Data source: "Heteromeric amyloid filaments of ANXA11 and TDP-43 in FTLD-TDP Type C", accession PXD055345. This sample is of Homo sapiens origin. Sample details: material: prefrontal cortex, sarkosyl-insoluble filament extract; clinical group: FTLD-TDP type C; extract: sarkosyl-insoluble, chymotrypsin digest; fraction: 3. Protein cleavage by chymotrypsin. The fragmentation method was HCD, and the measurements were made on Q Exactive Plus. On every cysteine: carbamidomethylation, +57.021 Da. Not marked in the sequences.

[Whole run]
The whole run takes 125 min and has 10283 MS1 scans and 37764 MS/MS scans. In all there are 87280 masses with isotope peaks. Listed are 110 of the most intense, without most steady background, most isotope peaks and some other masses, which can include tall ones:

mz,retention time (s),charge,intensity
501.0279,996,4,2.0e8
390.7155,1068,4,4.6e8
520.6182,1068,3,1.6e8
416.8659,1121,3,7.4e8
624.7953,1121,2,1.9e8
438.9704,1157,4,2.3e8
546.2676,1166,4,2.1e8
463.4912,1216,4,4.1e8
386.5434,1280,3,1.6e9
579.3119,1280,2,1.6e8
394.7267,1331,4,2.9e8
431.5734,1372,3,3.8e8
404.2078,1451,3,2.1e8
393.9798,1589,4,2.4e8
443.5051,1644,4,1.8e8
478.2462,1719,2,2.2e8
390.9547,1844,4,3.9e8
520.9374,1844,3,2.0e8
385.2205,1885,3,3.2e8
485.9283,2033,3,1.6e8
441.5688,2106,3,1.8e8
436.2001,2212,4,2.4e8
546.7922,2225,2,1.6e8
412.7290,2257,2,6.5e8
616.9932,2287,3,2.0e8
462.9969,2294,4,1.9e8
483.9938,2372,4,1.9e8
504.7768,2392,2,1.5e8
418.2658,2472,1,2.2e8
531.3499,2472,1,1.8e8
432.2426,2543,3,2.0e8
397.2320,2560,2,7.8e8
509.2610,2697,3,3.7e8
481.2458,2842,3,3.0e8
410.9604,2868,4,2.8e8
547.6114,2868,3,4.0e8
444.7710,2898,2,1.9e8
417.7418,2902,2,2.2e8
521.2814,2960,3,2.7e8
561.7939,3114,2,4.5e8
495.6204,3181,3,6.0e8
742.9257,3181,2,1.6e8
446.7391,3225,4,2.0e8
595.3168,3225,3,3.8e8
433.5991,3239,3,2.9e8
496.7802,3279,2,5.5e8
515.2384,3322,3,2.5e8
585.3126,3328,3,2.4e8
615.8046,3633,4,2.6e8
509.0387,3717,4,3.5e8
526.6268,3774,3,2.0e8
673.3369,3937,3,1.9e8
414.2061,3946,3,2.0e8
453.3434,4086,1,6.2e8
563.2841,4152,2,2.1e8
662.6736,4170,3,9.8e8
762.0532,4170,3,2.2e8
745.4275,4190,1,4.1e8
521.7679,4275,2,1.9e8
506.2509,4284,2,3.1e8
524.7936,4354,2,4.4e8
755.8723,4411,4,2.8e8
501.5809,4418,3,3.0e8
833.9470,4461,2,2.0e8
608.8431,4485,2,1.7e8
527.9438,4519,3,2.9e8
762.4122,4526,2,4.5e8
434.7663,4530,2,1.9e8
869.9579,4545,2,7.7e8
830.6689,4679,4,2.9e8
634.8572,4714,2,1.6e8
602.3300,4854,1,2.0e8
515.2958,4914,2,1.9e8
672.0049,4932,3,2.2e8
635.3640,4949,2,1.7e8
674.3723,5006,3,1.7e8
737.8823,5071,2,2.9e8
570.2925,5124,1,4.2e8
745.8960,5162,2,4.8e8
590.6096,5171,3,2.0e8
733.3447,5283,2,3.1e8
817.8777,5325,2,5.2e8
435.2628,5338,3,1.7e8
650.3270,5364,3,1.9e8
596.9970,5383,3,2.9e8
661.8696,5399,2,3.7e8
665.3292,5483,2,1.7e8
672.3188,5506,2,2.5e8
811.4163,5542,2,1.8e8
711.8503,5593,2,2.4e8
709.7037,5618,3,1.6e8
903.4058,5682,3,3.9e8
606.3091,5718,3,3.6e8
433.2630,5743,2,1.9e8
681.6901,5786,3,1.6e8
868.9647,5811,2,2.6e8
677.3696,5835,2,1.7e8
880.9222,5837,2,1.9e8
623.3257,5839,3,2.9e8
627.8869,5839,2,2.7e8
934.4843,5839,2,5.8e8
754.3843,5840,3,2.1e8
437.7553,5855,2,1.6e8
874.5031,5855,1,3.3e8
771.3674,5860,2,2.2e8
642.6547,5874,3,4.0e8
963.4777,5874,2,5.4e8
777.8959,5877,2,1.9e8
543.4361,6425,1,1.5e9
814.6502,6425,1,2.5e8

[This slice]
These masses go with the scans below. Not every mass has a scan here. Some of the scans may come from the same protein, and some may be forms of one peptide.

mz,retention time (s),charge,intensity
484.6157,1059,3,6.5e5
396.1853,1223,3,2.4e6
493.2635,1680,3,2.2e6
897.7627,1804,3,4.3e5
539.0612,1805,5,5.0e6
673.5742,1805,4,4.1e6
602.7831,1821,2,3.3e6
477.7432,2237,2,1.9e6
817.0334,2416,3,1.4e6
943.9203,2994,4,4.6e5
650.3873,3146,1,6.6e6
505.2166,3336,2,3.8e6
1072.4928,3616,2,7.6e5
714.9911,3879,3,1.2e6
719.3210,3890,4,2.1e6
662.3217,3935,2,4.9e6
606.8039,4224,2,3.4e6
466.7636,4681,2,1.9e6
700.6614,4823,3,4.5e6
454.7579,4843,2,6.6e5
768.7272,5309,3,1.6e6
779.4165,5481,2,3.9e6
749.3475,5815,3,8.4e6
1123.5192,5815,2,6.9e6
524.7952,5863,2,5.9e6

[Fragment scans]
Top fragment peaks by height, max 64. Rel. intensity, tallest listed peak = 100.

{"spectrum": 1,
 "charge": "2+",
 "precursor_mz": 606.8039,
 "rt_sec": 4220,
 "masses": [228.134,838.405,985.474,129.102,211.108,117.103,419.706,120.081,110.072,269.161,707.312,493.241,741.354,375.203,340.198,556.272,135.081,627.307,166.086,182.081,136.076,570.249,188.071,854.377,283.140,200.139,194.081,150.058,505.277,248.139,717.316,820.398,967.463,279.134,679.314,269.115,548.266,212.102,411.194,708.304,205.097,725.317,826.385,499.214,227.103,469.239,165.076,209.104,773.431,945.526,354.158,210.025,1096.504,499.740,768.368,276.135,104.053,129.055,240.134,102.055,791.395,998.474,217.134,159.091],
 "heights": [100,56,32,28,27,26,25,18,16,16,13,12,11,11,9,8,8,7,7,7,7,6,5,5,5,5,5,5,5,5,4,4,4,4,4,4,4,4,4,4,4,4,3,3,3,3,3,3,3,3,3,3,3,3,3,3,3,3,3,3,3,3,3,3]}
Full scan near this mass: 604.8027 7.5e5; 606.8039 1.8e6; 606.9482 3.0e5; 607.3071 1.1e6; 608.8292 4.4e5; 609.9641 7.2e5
Ions assigned: y2 +HL at 269.16, y3 +A at 340.20, y4 +E at 469.24, y5 +S at 556.27, y6 +A at 627.31, y7 +N at 741.35, y8 +P at 838.41, y8++ at 419.71, y9 +F at 985.47, y9++ at 493.24, b2 +VQ at 228.13, b3 +F at 375.20, y8-H2O at 820.40, y8-NH3++ at 411.19, y9-H2O at 967.46, y10-NH3 at 1096.50, y10-H2O++ at 548.27, b2-NH3 at 211.11, a2 at 200.14, int. AH at 209.10, int. PN at 212.10, int. QF-CO at 248.14, int. QF at 276.14, int. PNA at 283.14, int. PNASE at 499.21, int. PNASEA at 570.25, E immonium at 102.06, H immonium at 110.07, F immonium at 120.08
Interpretation: VQFPNASEAHL
Confidence: 99%

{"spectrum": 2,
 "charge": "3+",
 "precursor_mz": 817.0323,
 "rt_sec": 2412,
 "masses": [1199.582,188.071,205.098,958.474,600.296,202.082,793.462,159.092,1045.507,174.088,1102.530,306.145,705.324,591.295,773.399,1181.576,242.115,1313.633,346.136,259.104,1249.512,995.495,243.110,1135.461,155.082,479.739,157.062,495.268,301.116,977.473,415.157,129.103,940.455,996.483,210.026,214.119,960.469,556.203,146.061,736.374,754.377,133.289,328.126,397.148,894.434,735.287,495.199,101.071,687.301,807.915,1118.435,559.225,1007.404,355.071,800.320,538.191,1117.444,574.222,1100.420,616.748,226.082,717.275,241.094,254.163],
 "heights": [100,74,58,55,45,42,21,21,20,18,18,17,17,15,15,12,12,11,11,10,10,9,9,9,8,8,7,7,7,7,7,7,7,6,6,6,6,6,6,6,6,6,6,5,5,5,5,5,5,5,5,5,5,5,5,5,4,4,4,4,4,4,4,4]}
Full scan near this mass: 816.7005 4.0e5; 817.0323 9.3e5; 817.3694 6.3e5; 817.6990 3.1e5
Ions assigned: y1 +W at 205.10, y2 +T at 306.15, y7 at 705.32, y9 +PR at 958.47, y9++ at 479.74, y10 +S at 1045.51, y11 +G at 1102.53, y12 +P at 1199.58, y12++ at 600.30, y13 +N at 1313.63, b2 +NS at 202.08, b3 +G at 259.10, b4 +S at 346.14, b9 at 735.29, b12 +TGN at 1007.40, b13 +Q at 1135.46, b14 +N at 1249.51, y12-H2O at 1181.58, y12-H2O++ at 591.30, b3-H2O at 241.09, b4-H2O at 328.13, b5-H2O at 415.16, b9-H2O at 717.28, b13-H2O at 1117.44, b13-NH3 at 1118.44, a2 at 174.09, int. PG at 155.08, int. PGS at 242.12, int. NQ at 243.11, int. PR at 254.16, int. PGSPR at 495.27, Q immonium at 101.07, W immonium at 159.09
Interpretation: NSGSSGTGSTGNQNPGSPRPGSTGTW as its M+1 isotope
Confidence: 99%

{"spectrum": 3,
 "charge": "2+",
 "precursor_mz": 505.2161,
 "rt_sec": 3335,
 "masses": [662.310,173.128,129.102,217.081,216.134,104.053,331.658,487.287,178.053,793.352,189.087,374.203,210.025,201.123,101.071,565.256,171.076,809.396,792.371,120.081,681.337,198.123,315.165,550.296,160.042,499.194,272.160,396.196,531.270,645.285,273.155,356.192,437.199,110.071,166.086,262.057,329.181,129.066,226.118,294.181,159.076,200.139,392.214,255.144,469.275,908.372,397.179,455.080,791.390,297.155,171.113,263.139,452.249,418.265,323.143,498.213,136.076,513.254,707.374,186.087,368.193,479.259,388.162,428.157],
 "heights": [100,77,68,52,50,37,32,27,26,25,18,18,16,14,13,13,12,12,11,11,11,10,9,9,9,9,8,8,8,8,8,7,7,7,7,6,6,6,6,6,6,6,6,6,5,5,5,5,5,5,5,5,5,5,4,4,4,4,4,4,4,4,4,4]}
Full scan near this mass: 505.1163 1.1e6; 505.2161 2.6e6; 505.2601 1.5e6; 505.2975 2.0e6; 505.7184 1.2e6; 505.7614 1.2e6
Ions assigned: y3 +MRM at 437.20, y4 +Q at 565.26, y5 +P at 662.31, y5++ at 331.66, y6 +M at 793.35, y6++ at 397.18, y7 +D at 908.37, b2 +TD at 217.08, y5-NH3 at 645.29, y5-NH3++ at 323.14, a2 at 189.09, Q immonium at 101.07, M immonium at 104.05
Interpretation: TDMPQMRM
Confidence: 99%

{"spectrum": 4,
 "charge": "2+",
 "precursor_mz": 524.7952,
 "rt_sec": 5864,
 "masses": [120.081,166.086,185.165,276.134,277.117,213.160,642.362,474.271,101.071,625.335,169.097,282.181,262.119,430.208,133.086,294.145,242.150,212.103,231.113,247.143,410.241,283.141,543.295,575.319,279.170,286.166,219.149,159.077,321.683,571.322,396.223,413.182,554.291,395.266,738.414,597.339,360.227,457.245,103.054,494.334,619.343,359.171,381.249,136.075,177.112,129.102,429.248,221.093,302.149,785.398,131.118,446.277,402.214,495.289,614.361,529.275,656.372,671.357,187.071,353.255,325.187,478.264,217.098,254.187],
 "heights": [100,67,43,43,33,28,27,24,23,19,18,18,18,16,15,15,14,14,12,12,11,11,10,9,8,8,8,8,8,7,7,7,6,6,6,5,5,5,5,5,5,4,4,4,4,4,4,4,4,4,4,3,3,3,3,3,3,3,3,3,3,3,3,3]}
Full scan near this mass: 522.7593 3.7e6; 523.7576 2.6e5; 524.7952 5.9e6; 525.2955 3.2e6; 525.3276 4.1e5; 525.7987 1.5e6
Ions assigned: y1 +F at 166.09, y2 +Q at 294.15, y4 +AI at 478.26, y5 +P at 575.32, b2 +LV at 213.16, b3 +F at 360.23, b4 +N at 474.27, b5 +P at 571.32, b6 +A at 642.36, y2-H2O at 276.13, y2-NH3 at 277.12, b4-NH3 at 457.25, b5-NH3 at 554.29, b6-NH3 at 625.34, b7-NH3 at 738.41, a2 at 185.17, a4 at 446.28, a6 at 614.36, int. PA at 169.10, int. NP at 212.10, int. VF-CO at 219.15, int. IQ at 242.15, int. VF at 247.14, int. FN at 262.12, int. PAI at 282.18, int. NPA at 283.14, int. FNP at 359.17, int. NPAI at 396.22, int. PAIQ at 410.24, int. FNPA at 430.21, Q immonium at 101.07, F immonium at 120.08
Interpretation: LVFNPAIQF
Confidence: 99%

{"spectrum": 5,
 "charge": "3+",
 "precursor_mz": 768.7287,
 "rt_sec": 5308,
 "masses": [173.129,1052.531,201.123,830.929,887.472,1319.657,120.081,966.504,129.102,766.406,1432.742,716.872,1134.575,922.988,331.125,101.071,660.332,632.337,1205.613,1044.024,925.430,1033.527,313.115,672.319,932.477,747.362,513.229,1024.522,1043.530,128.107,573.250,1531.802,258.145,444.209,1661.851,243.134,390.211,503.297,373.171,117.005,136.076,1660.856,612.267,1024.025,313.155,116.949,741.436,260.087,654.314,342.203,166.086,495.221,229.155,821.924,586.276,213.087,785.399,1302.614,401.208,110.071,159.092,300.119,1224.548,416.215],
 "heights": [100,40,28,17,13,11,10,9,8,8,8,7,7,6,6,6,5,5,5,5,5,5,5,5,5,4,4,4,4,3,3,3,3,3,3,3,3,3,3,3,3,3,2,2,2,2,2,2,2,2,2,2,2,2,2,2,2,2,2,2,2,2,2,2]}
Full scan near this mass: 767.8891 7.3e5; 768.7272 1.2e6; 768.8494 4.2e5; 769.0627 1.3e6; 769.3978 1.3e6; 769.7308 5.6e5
Ions assigned: y4 at 390.21, y5 +L at 503.30, y6 +E at 632.34, y7 +D at 747.36, y9 +GK at 932.48, y10 +T at 1033.53, y11 +T at 1134.58, y12 +A at 1205.61, y13 +N at 1319.66, y13++ at 660.33, y14 +I at 1432.74, y14++ at 716.87, y15 +V at 1531.80, y15++ at 766.41, y16 +E at 1660.86, y16++ at 830.93, y17++ +I at 887.47, y18++ +A at 922.99, y19++ +S at 966.50, y20++ +D at 1024.03, y21++ +G at 1052.53, b2 +TV at 201.12, b3 +G at 258.15, b4 +D at 373.17, y16-H2O++ at 821.92, y21-H2O++ at 1043.53, y21-NH3++ at 1044.02, b6-H2O at 513.23, a2 at 173.13, int. IE at 243.13, int. GDS at 260.09, int. GDSA at 331.13, int. IEV at 342.20, y20++ isotope at 1024.52, y16 isotope at 1661.85
Interpretation: TVGDSAIEVINATTGKDELGRAS
Confidence: 99%

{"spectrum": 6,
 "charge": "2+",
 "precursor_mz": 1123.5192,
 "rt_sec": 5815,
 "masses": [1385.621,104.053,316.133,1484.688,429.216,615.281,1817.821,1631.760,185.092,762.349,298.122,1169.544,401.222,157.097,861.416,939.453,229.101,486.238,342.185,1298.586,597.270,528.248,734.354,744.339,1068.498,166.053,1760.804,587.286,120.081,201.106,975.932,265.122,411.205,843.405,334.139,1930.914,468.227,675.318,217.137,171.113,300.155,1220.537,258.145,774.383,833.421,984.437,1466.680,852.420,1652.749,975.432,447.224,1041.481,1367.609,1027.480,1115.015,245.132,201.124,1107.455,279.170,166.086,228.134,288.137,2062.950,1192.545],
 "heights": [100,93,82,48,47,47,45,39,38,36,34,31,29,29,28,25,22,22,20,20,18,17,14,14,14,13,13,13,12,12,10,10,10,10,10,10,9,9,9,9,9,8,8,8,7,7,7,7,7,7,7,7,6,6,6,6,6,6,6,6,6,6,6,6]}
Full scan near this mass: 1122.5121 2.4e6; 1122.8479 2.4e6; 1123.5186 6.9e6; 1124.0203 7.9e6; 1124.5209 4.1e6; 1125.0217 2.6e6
Ions assigned: y1 +F at 166.09, y2 +I at 279.17, y8 at 852.42, y9 +S at 939.45, y10 +E at 1068.50, y11 +T at 1169.54, y12 +E at 1298.59, y13 +S at 1385.62, y14 +V at 1484.69, y15 +F at 1631.76, y16 +E at 1760.80, y17 +G at 1817.82, y18 +L at 1930.91, b2 +SP at 185.09, b3 +M at 316.13, b4 +L at 429.22, b5 +G at 486.24, b6 +E at 615.28, b7 +F at 762.35, b8 +V at 861.42, b19++ at 984.44, y13-H2O at 1367.61, y14-H2O at 1466.68, b3-H2O at 298.12, b4-H2O at 411.21, b5-H2O at 468.23, b6-H2O at 597.27, b7-H2O at 744.34, b8-H2O at 843.41, b19-H2O++ at 975.43, b19-NH3++ at 975.93, b20-H2O at 2062.95, a2 at 157.10, a3 at 288.14, a4 at 401.22, a6 at 587.29, a7 at 734.35, a8 at 833.42, parent-NH3++ at 1115.02, int. LG at 171.11, int. PM-CO at 201.11, int. ML-CO at 217.14, int. PM at 229.10, int. ML at 245.13, int. SGI at 258.15, int. LGE at 300.16, int. GEF at 334.14, int. PML at 342.19, int. LGEF at 447.22, int. PMLGE at 528.25, int. PMLGEF at 675.32, M immonium at 104.05, F immonium at 120.08
Interpretation: SPMLGEFVSETESRGSESGIF
Confidence: 99%

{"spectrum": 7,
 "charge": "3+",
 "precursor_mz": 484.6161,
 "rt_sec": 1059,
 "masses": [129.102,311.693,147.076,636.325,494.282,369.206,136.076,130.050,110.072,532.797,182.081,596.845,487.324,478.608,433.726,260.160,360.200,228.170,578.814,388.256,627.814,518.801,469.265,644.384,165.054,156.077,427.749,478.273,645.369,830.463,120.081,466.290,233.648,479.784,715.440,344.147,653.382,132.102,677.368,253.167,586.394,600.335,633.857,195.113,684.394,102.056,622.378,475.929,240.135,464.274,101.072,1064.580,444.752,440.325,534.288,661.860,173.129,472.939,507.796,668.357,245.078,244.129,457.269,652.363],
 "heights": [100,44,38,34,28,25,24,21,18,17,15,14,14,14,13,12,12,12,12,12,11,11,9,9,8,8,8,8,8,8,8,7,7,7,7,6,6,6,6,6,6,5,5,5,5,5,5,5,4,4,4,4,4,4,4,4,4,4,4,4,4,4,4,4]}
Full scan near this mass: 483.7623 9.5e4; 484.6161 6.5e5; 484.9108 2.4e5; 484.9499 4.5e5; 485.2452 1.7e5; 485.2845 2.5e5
Ions assigned: none made
Interpretation: unknown

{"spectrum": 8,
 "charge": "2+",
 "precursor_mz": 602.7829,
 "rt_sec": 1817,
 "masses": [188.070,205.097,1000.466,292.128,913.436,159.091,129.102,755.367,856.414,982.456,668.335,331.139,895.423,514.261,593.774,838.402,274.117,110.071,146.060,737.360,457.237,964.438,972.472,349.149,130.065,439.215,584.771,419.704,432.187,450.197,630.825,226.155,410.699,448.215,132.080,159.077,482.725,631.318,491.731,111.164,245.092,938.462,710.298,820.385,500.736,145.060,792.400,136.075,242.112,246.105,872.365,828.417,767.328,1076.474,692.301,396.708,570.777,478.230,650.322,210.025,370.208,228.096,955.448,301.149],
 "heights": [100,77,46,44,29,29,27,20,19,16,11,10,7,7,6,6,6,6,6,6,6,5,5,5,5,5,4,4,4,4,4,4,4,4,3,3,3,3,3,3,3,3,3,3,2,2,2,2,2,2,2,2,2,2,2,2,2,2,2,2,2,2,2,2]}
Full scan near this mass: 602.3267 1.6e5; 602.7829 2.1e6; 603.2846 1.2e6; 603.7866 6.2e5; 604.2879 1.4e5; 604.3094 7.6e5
Ions assigned: y1 +W at 205.10, y2 +S at 292.13, y3 +G at 349.15, y4 +T at 450.20, b2 +KP at 226.16, b4 +GS at 370.21, b5 +S at 457.24, b6 +G at 514.26, b8 +PG at 668.34, b9 +S at 755.37, b10 +T at 856.41, b11 +G at 913.44, b12 +S at 1000.47, b12++ at 500.74, y2-H2O at 274.12, y3-H2O at 331.14, y4-H2O at 432.19, b8-H2O at 650.32, b9-H2O at 737.36, b10-H2O at 838.40, b10-H2O++ at 419.70, b11-H2O at 895.42, b11-H2O++ at 448.22, b12-H2O at 982.46, b12-H2O++ at 491.73, a10 at 828.42, a12 at 972.47, parent-H2O++ at 593.77, int. GS at 145.06, int. TG at 159.08, int. PGS at 242.11, W immonium at 159.09
Interpretation: KPGSSGPGSTGSW
Confidence: 99%

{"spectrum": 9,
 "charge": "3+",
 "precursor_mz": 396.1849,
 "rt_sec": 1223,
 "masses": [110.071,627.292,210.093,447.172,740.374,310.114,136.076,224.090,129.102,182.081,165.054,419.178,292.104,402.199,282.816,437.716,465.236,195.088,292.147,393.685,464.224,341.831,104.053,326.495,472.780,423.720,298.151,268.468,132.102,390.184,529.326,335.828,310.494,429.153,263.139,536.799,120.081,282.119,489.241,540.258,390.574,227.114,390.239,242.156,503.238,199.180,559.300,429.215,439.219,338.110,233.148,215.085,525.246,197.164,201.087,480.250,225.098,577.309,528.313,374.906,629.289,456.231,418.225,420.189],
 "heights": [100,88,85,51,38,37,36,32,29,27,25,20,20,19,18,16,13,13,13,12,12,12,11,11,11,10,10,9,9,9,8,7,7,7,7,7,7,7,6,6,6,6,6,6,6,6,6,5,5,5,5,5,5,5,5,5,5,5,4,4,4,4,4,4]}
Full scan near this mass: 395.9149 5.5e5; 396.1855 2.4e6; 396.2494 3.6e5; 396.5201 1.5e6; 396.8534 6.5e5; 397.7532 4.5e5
Ions assigned: y1 +Y at 182.08, y4 +RAM at 540.26, y5 +S at 627.29, y6 +L at 740.37, y7++ +H at 439.22, y9++ +GD at 525.25, b2 +HG at 195.09, b3 +D at 310.11, b4 +H at 447.17, b4++ at 224.09, b7++ +LSR at 402.20, b8++ +A at 437.72, b9++ +M at 503.24, b3-H2O at 292.10, b4-H2O++ at 215.09, b7-NH3++ at 393.69, a3 at 282.12, a4 at 419.18, parent-H2O+++ at 390.18, M immonium at 104.05, H immonium at 110.07, Y immonium at 136.08
Interpretation: HGDHLSRAMY
Confidence: 99%

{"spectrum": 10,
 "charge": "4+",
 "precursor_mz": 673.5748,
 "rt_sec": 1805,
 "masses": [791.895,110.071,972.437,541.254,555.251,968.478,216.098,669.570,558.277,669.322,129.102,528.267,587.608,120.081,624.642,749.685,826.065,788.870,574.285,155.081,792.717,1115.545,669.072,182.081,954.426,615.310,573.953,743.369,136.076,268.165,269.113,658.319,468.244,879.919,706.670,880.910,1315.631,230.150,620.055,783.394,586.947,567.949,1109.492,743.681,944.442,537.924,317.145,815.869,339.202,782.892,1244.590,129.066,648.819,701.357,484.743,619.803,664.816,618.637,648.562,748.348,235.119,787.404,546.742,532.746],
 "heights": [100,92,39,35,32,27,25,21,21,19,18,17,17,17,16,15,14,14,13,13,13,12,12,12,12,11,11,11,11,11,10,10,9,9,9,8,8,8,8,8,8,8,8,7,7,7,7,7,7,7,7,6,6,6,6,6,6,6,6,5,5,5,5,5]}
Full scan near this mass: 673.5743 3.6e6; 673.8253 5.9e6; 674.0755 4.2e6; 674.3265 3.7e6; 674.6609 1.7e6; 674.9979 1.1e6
Ions assigned: y1 +Y at 182.08, y2 +S at 269.11, y9 at 968.48, y9++ at 484.74, y10 +F at 1115.55, y10++ at 558.28, y11 +E at 1244.59, y12 +A at 1315.63, y12++ at 658.32, y14++ +GI at 743.37, y15++ +P at 791.90, y15+++ at 528.27, y16+++ +H at 573.95, y20+++ at 706.67, y21+++ +E at 749.69, y23+++ +TK at 826.07, y23++++ at 619.80, b2 +TN at 216.10, b3 +T at 317.15, b5 +KE at 574.29, b7 +SS at 748.35, b9 +SH at 972.44, b10 +H at 1109.49, b10++ at 555.25, b15++ at 788.87, y15-H2O++ at 782.89, b9-H2O at 954.43, b10-NH3++ at 546.74, a9 at 944.44, parent-H2O++++ at 669.07, parent-NH3++++ at 669.32, int. PG at 155.08, int. TK at 230.15, int. HP at 235.12, int. PGI at 268.17, int. PGIA at 339.20, int. PGIAE at 468.24, int. PGIAEF at 615.31, H immonium at 110.07, F immonium at 120.08, Y immonium at 136.08, y23++++ isotope at 620.06, parent-NH3++++ isotope at 669.57, y15-H2O++ isotope at 783.39
Interpretation: TNTKESSSHHPGIAEFPSRGKSSSY
Confidence: 99%

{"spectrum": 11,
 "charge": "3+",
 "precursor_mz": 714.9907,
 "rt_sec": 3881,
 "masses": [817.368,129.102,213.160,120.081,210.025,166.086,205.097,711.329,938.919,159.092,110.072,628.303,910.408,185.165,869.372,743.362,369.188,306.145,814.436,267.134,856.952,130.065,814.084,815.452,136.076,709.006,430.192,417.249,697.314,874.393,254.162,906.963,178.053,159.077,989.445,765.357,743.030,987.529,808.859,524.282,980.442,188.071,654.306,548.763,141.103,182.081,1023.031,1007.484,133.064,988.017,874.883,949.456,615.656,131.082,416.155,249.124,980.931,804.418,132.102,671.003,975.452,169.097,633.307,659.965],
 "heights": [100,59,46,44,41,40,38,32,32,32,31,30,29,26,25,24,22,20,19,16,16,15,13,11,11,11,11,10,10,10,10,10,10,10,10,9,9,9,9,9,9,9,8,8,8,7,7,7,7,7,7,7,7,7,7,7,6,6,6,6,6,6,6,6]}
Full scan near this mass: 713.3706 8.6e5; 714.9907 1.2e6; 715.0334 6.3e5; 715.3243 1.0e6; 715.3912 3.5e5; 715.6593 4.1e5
Ions assigned: y1 +F at 166.09, y2 +T at 267.13, b2 +RP at 254.16, b3 +D at 369.19, b9 at 869.37, b11++ +AR at 548.76, b13++ +PN at 654.31, b14++ +N at 711.33, b16++ +PD at 817.37, b17++ +W at 910.41, b18++ +G at 938.92, b19++ +T at 989.45, y2-H2O at 249.12, y3-H2O at 306.15, b16-NH3++ at 808.86, b19-H2O++ at 980.44, b19-NH3++ at 980.93, int. GT-CO at 131.08, int. GT at 159.08, F immonium at 120.08, W immonium at 159.09
Interpretation: RPDSPGSGN(deam)ARPNNPDWGTF
Confidence: 95%

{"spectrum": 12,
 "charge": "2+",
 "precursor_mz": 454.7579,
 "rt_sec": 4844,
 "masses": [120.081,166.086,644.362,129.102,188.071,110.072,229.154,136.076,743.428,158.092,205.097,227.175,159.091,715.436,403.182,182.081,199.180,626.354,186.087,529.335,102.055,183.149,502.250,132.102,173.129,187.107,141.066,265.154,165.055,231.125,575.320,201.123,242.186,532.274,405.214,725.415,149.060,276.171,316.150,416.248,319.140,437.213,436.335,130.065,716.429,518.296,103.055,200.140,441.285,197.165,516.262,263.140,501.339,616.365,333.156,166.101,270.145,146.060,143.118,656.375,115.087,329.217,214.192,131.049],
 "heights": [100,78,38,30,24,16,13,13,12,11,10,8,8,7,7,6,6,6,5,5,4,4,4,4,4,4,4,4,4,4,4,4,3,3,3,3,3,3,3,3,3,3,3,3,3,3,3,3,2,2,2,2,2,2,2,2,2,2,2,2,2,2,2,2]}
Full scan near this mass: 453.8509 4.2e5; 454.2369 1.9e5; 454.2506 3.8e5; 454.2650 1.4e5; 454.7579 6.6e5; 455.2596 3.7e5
Ions assigned: y1 +F at 166.09, y2 +V at 265.15, b2 +KL at 242.19, b3 +S at 329.22, b4 +S at 416.25, b5 +L at 529.34, b6 +D at 644.36, b7 +V at 743.43, b6-H2O at 626.35, b7-H2O at 725.42, a2 at 214.19, a5 at 501.34, a6 at 616.37, a7 at 715.44, int. LS-CO at 173.13, int. LS at 201.12, int. SLD at 316.15, int. SSLD at 403.18, F immonium at 120.08
Interpretation: KLSSLDVF
Confidence: 99%

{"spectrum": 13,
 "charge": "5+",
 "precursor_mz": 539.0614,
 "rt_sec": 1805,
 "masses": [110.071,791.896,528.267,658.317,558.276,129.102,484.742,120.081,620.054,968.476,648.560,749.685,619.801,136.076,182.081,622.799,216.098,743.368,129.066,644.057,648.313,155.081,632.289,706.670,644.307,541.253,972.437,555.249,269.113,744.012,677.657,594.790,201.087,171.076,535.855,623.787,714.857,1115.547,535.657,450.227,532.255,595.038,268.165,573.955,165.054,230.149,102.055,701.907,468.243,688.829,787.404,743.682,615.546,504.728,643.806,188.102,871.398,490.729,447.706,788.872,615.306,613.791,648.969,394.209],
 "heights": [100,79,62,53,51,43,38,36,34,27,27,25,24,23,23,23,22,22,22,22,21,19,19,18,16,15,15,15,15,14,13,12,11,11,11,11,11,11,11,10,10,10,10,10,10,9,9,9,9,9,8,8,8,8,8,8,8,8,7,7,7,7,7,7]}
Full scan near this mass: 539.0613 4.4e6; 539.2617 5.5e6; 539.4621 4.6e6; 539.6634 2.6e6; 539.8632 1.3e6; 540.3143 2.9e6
The same neutral mass as scan 10, in a different charge state and at about the same time. Recurring here: scan 10's y10++, y12++, y14++, y15++, y15+++, y16+++, y20+++ and y21+++.
Ions assigned: y1 +Y at 182.08, y2 +S at 269.11, y9 at 968.48, y9++ at 484.74, y10 +F at 1115.55, y10++ at 558.28, y11++ +E at 622.80, y12++ +A at 658.32, y13++ +I at 714.86, y14++ +G at 743.37, y15++ +P at 791.90, y15+++ at 528.27, y16+++ +H at 573.96, y19+++ +SSH at 677.66, y20+++ +S at 706.67, y21+++ +E at 749.69, b2 +TN at 216.10, b9 at 972.44, b10++ +H at 555.25, b12++ +PG at 632.29, b13++ +I at 688.83, b15++ +AE at 788.87, y11-H2O++ at 613.79, a2 at 188.10, parent-NH3^5 at 535.66, int. PG at 155.08, int. AE at 201.09, int. TK at 230.15, int. PGI at 268.17, int. PGIAE at 468.24, E immonium at 102.06, H immonium at 110.07, F immonium at 120.08, Y immonium at 136.08, parent-NH3^5 isotope at 535.86
Interpretation: TNTKESSSHHPGIAEFPSRGKSSSY
Confidence: 99%

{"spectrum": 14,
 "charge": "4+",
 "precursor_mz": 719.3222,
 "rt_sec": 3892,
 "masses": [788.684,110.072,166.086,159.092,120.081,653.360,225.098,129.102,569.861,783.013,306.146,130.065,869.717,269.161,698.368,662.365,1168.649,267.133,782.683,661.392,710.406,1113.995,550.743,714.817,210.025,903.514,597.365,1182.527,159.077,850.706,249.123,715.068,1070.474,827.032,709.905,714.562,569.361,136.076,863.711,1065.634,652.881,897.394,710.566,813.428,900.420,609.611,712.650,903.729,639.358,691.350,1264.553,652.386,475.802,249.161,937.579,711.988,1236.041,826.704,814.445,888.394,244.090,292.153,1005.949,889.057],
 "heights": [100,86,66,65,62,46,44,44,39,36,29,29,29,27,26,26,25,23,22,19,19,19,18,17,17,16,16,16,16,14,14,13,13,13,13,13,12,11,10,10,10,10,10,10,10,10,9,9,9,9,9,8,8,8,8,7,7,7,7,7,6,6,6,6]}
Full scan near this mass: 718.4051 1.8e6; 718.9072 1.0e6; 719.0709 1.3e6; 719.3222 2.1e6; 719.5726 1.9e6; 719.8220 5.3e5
Ions assigned: y1 +F at 166.09, y2 +T at 267.13, b2 +HS at 225.10, b8 at 888.39, b10++ +PD at 550.74, b14++ at 714.82, b18+++ at 609.61, b23++ at 1182.53, b23+++ at 788.68, b24+++ +W at 850.71, b25+++ +G at 869.72, y2-H2O at 249.12, y3-H2O at 306.15, parent-H2O++++ at 714.56, int. GT at 159.08, H immonium at 110.07, F immonium at 120.08, W immonium at 159.09
Interpretation: HSESGSFRPDSPGSGNARPNNPDWGTF as its M+1 isotope
Confidence: 90%

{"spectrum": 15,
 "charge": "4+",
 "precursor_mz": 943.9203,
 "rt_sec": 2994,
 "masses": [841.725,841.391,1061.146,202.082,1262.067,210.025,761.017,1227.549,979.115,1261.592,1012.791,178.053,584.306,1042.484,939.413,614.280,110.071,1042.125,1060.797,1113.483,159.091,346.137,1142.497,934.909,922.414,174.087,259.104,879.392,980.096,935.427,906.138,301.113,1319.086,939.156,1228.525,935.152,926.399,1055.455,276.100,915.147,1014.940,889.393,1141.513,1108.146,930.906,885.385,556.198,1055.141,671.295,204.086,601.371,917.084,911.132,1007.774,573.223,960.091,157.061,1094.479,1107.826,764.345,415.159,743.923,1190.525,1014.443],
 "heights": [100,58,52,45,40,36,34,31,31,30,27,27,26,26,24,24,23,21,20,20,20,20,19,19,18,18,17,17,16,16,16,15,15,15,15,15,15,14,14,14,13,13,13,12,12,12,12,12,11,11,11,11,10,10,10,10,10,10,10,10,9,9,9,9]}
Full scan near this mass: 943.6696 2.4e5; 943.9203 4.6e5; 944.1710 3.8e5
Ions assigned: y6 at 614.28, y12 at 1227.55, y13++ +N at 671.30, y14++ +W at 764.35, y20++ at 1014.44, y22+++ +PR at 761.02, y25++ +PGS at 1261.59, y25+++ at 841.39, y26+++ +N at 879.39, y28+++ +NQ at 960.09, y29+++ +G at 979.12, y30+++ +T at 1012.79, y32+++ +GS at 1060.80, y33+++ +T at 1094.48, y34+++ +G at 1113.48, y35+++ +S at 1142.50, y37+++ +GS at 1190.53, b2 +NS at 202.08, b3 +G at 259.10, b4 +S at 346.14, y10-H2O at 1055.46, y17-NH3++ at 885.39, b5-H2O at 415.16, b7-H2O at 573.22, a2 at 174.09, parent-NH3++++ at 939.16, H immonium at 110.07, W immonium at 159.09, y25+++ isotope at 841.73, parent-NH3++++ isotope at 939.41, y20++ isotope at 1014.94
Interpretation: NSGSSGTGSTGNQNPGSPRPGSTGTWNPGSSERGSAGHW as its M+2 isotope
Confidence: 65%
Alternatives: NSGSSGTGSTGNQNPGSPRPGSTGTWN(deam)PGSSERGSAGHW as its M+1 isotope, 15%; NSGSSGTGSTGNQN(deam)PGSPRPGSTGTWNPGSSERGSAGHW as its M+1 isotope, 5%
A deamidated peptide is hard to tell from a heavier isotope of the unmodified one.

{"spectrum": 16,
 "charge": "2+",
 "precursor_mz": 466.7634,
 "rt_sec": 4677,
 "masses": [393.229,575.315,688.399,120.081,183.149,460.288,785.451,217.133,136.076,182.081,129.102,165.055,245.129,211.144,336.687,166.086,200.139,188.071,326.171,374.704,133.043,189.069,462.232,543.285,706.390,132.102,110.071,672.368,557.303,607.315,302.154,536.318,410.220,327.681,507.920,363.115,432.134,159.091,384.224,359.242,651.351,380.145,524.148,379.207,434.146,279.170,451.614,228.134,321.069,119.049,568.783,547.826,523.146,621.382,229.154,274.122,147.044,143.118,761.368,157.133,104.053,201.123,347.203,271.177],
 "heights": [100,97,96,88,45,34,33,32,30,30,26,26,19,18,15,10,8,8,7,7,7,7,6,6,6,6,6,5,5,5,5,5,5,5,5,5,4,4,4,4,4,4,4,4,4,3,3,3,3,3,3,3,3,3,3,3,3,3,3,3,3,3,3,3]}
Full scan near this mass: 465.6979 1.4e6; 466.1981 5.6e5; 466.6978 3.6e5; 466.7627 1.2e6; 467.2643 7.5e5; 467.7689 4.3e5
Ions assigned: y1 +L at 132.10, y3 +AR at 359.24, y4 +T at 460.29, y5 +D at 575.32, y6 +L at 688.40, y7 +P at 785.45, y7++ at 393.23, b2 +FP at 245.13, y2-NH3 at 271.18, y5-H2O at 557.30, y7-H2O++ at 384.22, a2 at 217.13, int. PL-CO at 183.15, int. PL at 211.14, int. PLD at 326.17, F immonium at 120.08
Interpretation: FPLDTARL
Confidence: 99%

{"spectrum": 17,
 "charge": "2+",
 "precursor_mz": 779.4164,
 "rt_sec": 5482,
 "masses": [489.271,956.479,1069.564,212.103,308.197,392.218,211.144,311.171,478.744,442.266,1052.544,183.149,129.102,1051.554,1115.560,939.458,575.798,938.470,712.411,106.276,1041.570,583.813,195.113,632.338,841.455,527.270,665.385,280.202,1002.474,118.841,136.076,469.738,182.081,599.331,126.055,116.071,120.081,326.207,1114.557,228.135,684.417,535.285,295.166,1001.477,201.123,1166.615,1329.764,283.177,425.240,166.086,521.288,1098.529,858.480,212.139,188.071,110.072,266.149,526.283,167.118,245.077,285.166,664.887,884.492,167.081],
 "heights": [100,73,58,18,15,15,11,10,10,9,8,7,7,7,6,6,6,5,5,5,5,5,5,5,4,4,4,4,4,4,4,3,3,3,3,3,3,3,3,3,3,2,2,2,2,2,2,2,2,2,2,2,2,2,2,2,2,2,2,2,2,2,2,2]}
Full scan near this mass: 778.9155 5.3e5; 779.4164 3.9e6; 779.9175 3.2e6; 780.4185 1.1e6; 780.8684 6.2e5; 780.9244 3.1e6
Ions assigned: y1 +Y at 182.08, y2 +L at 295.17, y3 +P at 392.22, y4 +P at 489.27, b2 +QR at 285.17, b5 +ISN at 599.33, b6 +I at 712.41, b7 +E at 841.46, b8 +D at 956.48, b8++ at 478.74, b9 +L at 1069.56, b9++ at 535.29, b10 +P at 1166.62, b10++ at 583.81, b11++ +P at 632.34, b8-H2O at 938.47, b8-NH3 at 939.46, b8-H2O++ at 469.74, b9-H2O at 1051.55, b9-NH3 at 1052.54, b9-H2O++ at 526.28, a6 at 684.42, a9 at 1041.57, int. PP-CO at 167.12, int. LP-CO at 183.15, int. PP at 195.11, int. IS at 201.12, int. LP at 211.14, int. NI at 228.14, int. ED at 245.08, int. LPP at 308.20, Y immonium at 136.08
Interpretation: QRISNIEDLPPLY
Confidence: 99%

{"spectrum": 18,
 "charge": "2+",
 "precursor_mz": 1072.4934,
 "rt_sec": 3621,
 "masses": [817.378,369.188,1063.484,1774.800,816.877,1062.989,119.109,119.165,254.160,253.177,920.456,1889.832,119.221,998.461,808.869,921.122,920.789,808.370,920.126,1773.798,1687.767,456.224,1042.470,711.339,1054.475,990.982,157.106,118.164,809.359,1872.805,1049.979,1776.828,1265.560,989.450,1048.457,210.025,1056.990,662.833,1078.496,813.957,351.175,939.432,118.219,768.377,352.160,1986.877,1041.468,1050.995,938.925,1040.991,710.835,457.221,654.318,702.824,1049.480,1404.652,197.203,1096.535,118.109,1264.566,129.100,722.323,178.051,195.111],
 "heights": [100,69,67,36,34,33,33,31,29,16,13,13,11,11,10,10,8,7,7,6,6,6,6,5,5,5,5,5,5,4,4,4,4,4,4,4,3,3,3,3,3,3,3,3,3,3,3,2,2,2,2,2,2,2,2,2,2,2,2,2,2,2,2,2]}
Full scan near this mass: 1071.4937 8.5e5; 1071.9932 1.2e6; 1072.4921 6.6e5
Ions assigned: y6 at 722.32, y9 +PN(deam)N at 1048.46, y16 at 1687.77, y17 +S at 1774.80, y18 +D at 1889.83, y19 +P at 1986.88, b2 +RP at 254.16, b3 +D at 369.19, b4 +S at 456.22, b10 at 939.43, b13++ +RPN(deam) at 654.32, b14++ +N at 711.34, b16++ +PD at 817.38, b18++ +WG at 938.93, b19++ +T at 989.45, y18-NH3 at 1872.81, b3-H2O at 351.18, b3-NH3 at 352.16, b11-NH3 at 1078.50, b14-NH3 at 1404.65, b14-NH3++ at 702.82, b16-H2O++ at 808.37, b16-NH3++ at 808.87, parent-H2O++ at 1062.99, parent-NH3++ at 1063.48
Interpretation: RPDSPGSGNARPN(deam)NPDWGTF as its M+1 isotope
Confidence: 65%
Alternatives: RPDSPGSGNARPNNPDWGTF as its M+2 isotope, 20%
A deamidated peptide is hard to tell from a heavier isotope of the unmodified one.

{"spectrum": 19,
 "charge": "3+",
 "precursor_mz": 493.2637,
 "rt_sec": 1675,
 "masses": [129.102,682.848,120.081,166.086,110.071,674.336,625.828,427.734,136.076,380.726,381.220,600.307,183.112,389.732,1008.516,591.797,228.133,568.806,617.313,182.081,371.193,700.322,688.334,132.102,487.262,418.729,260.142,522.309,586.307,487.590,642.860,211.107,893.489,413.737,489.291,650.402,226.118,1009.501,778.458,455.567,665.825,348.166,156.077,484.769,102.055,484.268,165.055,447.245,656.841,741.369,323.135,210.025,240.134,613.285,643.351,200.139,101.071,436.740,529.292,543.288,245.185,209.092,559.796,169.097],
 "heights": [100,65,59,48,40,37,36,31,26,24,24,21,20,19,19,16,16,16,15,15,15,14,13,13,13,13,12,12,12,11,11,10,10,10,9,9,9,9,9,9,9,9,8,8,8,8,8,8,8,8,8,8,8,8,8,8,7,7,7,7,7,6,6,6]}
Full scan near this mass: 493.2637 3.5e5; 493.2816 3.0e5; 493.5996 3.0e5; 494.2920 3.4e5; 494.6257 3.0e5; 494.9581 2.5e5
Ions assigned: y1 +F at 166.09, y4 +RSI at 522.31, y5 +K at 650.40, y6 +Q at 778.46, y6++ at 389.73, y7 +D at 893.49, y7++ at 447.25, y8 +D at 1008.52, y9++ +K at 568.81, y10++ +N at 625.83, y11++ +N at 682.85, y11+++ at 455.57, b2 +LN at 228.13, b6 at 700.32, b10++ at 600.31, b11++ +I at 656.84, y6-H2O++ at 380.73, y6-NH3++ at 381.22, y9-H2O++ at 559.80, y10-NH3++ at 617.31, y11-NH3++ at 674.34, b2-NH3 at 211.11, b10-NH3++ at 591.80, a2 at 200.14, parent-H2O+++ at 487.26, parent-NH3+++ at 487.59, Q immonium at 101.07, F immonium at 120.08
Interpretation: LNNKDDQKRSIF
Confidence: 99%

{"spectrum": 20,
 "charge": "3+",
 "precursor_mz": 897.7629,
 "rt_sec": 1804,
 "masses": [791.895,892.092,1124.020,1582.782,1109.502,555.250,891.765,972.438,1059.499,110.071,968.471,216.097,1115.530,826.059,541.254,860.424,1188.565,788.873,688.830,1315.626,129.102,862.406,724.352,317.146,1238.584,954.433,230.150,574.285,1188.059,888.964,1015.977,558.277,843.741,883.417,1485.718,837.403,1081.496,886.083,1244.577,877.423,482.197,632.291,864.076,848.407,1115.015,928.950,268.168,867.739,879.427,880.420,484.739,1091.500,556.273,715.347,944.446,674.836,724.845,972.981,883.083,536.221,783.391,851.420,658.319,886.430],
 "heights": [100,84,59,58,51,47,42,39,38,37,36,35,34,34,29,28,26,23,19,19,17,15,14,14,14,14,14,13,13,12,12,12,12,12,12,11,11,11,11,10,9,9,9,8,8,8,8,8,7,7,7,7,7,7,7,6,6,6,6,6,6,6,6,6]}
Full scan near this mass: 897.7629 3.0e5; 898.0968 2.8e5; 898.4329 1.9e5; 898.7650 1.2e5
Same neutral mass as scan 10, at another charge and at about the same time. Shared peaks include that scan's y9++, y10, y10++, y11, y12, y12++, y15++ and y23+++.
Ions assigned: y9 at 968.47, y9++ at 484.74, y10 +F at 1115.53, y10++ at 558.28, y11 +E at 1244.58, y12 +A at 1315.63, y12++ at 658.32, y14 +GI at 1485.72, y15 +P at 1582.78, y15++ at 791.90, y16++ +H at 860.42, y17++ +H at 928.95, y19++ +SS at 1015.98, y20++ +S at 1059.50, y21++ +E at 1124.02, y22++ +K at 1188.06, y23++ +T at 1238.58, y23+++ at 826.06, y24+++ +N at 864.08, b2 +TN at 216.10, b3 +T at 317.15, b5 +KE at 574.29, b9 at 972.44, b10 +H at 1109.50, b10++ at 555.25, b12++ +PG at 632.29, b13++ +I at 688.83, b14++ +A at 724.35, b15++ +E at 788.87, b16++ +F at 862.41, b18++ +PS at 954.43, y15-NH3++ at 783.39, y16-H2O++ at 851.42, y21-H2O++ at 1115.02, b5-H2O at 556.27, b10-H2O at 1091.50, b14-H2O++ at 715.35, a9 at 944.45, a10 at 1081.50, parent-H2O+++ at 891.77, parent-NH3+++ at 892.09, int. TK at 230.15, H immonium at 110.07, y22++ isotope at 1188.57
Interpretation: TNTKESSSHHPGIAEFPSRGKSSSY
Confidence: 99%

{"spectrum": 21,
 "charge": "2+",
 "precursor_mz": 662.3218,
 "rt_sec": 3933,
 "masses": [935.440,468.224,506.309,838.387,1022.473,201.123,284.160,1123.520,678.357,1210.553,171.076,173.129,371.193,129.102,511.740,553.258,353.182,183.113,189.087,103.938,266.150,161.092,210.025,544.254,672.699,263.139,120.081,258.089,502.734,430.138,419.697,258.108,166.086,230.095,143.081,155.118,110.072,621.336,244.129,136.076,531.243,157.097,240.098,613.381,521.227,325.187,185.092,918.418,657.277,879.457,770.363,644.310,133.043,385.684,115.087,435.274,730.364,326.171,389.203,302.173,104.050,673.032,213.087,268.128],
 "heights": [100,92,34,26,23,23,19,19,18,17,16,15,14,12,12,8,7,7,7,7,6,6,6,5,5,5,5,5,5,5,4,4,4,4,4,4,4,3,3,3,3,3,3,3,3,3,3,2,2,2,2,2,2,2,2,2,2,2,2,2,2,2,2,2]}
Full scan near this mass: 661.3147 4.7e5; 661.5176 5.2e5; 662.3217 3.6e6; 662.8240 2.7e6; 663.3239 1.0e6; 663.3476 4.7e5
Ions assigned: y1 +F at 166.09, y3 +RI at 435.27, y4 +A at 506.31, y5 +D at 621.34, y6 +G at 678.36, y7 +C at 838.39, y7++ at 419.70, y8 +P at 935.44, y8++ at 468.22, y9 +S at 1022.47, y9++ at 511.74, y10 +T at 1123.52, y11 +S at 1210.55, b2 +IS at 201.12, b3 +T at 302.17, b4 +S at 389.20, y8-NH3 at 918.42, y9-H2O++ at 502.73, y10-H2O++ at 553.26, b2-H2O at 183.11, b3-H2O at 284.16, b4-H2O at 371.19, a2 at 173.13, int. SP-CO at 157.10, int. ST-CO at 161.09, int. ST-H2O at 171.08, int. SP at 185.09, int. ST at 189.09, int. PC-CO at 230.10, int. PC at 258.09, int. PCGD at 430.14, int. PCGDAR at 657.28, F immonium at 120.08, C(cam) immonium at 133.04
Interpretation: ISTSPCGDARIF
Confidence: 99%

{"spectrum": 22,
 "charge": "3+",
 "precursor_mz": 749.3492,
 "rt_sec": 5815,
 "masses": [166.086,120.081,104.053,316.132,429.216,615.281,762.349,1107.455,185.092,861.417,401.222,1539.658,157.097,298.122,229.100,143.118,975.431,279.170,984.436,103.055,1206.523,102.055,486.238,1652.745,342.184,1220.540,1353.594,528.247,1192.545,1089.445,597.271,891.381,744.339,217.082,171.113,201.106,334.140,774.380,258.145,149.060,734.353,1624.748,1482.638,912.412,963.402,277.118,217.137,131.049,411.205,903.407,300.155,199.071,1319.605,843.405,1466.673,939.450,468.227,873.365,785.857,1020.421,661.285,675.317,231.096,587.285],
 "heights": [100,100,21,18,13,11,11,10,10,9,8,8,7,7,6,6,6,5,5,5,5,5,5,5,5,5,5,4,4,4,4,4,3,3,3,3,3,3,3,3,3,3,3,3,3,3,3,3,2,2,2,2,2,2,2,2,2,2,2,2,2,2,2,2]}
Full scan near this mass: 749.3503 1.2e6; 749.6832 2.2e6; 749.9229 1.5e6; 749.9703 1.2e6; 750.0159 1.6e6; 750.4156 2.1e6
The same neutral mass as scan 6, at another charge and at about the same time. Shared peaks include scan 6's b5, b6, b7, b8, b19++, y1, y2 and y9.
Ions assigned: y1 +F at 166.09, y2 +I at 279.17, y9 at 939.45, b2 +SP at 185.09, b3 +M at 316.13, b4 +L at 429.22, b5 +G at 486.24, b6 +E at 615.28, b7 +F at 762.35, b8 +V at 861.42, b17++ at 912.41, b19++ +SG at 984.44, y14-H2O at 1466.67, b3-H2O at 298.12, b4-H2O at 411.21, b5-H2O at 468.23, b6-H2O at 597.27, b7-H2O at 744.34, b8-H2O at 843.41, b17-H2O++ at 903.41, b19-H2O++ at 975.43, a2 at 157.10, a4 at 401.22, a6 at 587.29, a7 at 734.35, int. LG-CO at 143.12, int. LG at 171.11, int. SE-H2O at 199.07, int. PM-CO at 201.11, int. SE at 217.08, int. PM at 229.10, int. ET at 231.10, int. SGI at 258.15, int. EF at 277.12, int. LGE at 300.16, int. GEF at 334.14, int. PML at 342.18, int. PMLGE at 528.25, int. PMLGEF at 675.32, E immonium at 102.06, M immonium at 104.05, F immonium at 120.08
Interpretation: SPMLGEFVSETESRGSESGIF
Confidence: 99%

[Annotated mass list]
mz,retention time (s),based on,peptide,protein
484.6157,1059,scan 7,unlabelled,-
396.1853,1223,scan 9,HGDHLSRAMY,ADARB1
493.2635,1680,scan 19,LNNKDDQKRSIF,ADARB1
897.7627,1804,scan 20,TNTKESSSHHPGIAEFPSRGKSSSY,FGA
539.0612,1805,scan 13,TNTKESSSHHPGIAEFPSRGKSSSY,FGA
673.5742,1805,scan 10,TNTKESSSHHPGIAEFPSRGKSSSY,FGA
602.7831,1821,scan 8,KPGSSGPGSTGSW,FGA
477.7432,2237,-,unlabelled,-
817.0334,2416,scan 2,NSGSSGTGSTGNQNPGSPRPGSTGTW as its M+1 isotope,FGA
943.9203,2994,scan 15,NSGSSGTGSTGNQNPGSPRPGSTGTWNPGSSERGSAGHW as its M+2 isotope (uncertain),FGA
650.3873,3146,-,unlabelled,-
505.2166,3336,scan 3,TDMPQMRM,FGA
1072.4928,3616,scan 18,RPDSPGSGNARPN(deam)NPDWGTF as its M+1 isotope (uncertain),FGA
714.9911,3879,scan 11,RPDSPGSGN(deam)ARPNNPDWGTF,FGA
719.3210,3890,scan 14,HSESGSFRPDSPGSGNARPNNPDWGTF as its M+1 isotope,FGA
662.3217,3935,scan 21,ISTSPCGDARIF,ADARB1
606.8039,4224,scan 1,VQFPNASEAHL,ADARB1
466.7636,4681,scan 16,FPLDTARL,SLC25A17
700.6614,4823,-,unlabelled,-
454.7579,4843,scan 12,KLSSLDVF,SLC25A17
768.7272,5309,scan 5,TVGDSAIEVINATTGKDELGRAS,ADARB1
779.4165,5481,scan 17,QRISNIEDLPPLY,ADARB1
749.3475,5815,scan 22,SPMLGEFVSETESRGSESGIF,FGA
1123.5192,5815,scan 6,SPMLGEFVSETESRGSESGIF,FGA
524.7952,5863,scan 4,LVFNPAIQF,SLC25A17

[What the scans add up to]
- Scans 1, 5, 9, 17, 19 and 21: 6 peptides of Double-stranded RNA-specific editase 1 (ADARB1, P78563). These scans cover residues 143-153, 415-426, 446-457, 592-614 and 643-665 of its 741 residues.
- Scans 2, 3, 6, 8, 10, 11, 13, 14, 15, 18, 20 and 22: 8 peptides of Fibrinogen alpha chain (FGA, P02671). These scans cover residues 252-259, 322-373, 387-413 and 534-579 of its 866 residues.
- Scans 4, 12 and 16: 3 peptides of Peroxisomal membrane protein PMP34 (SLC25A17, O43808). These scans cover residues 28-35, 175-183 and 199-206 of its 307 residues.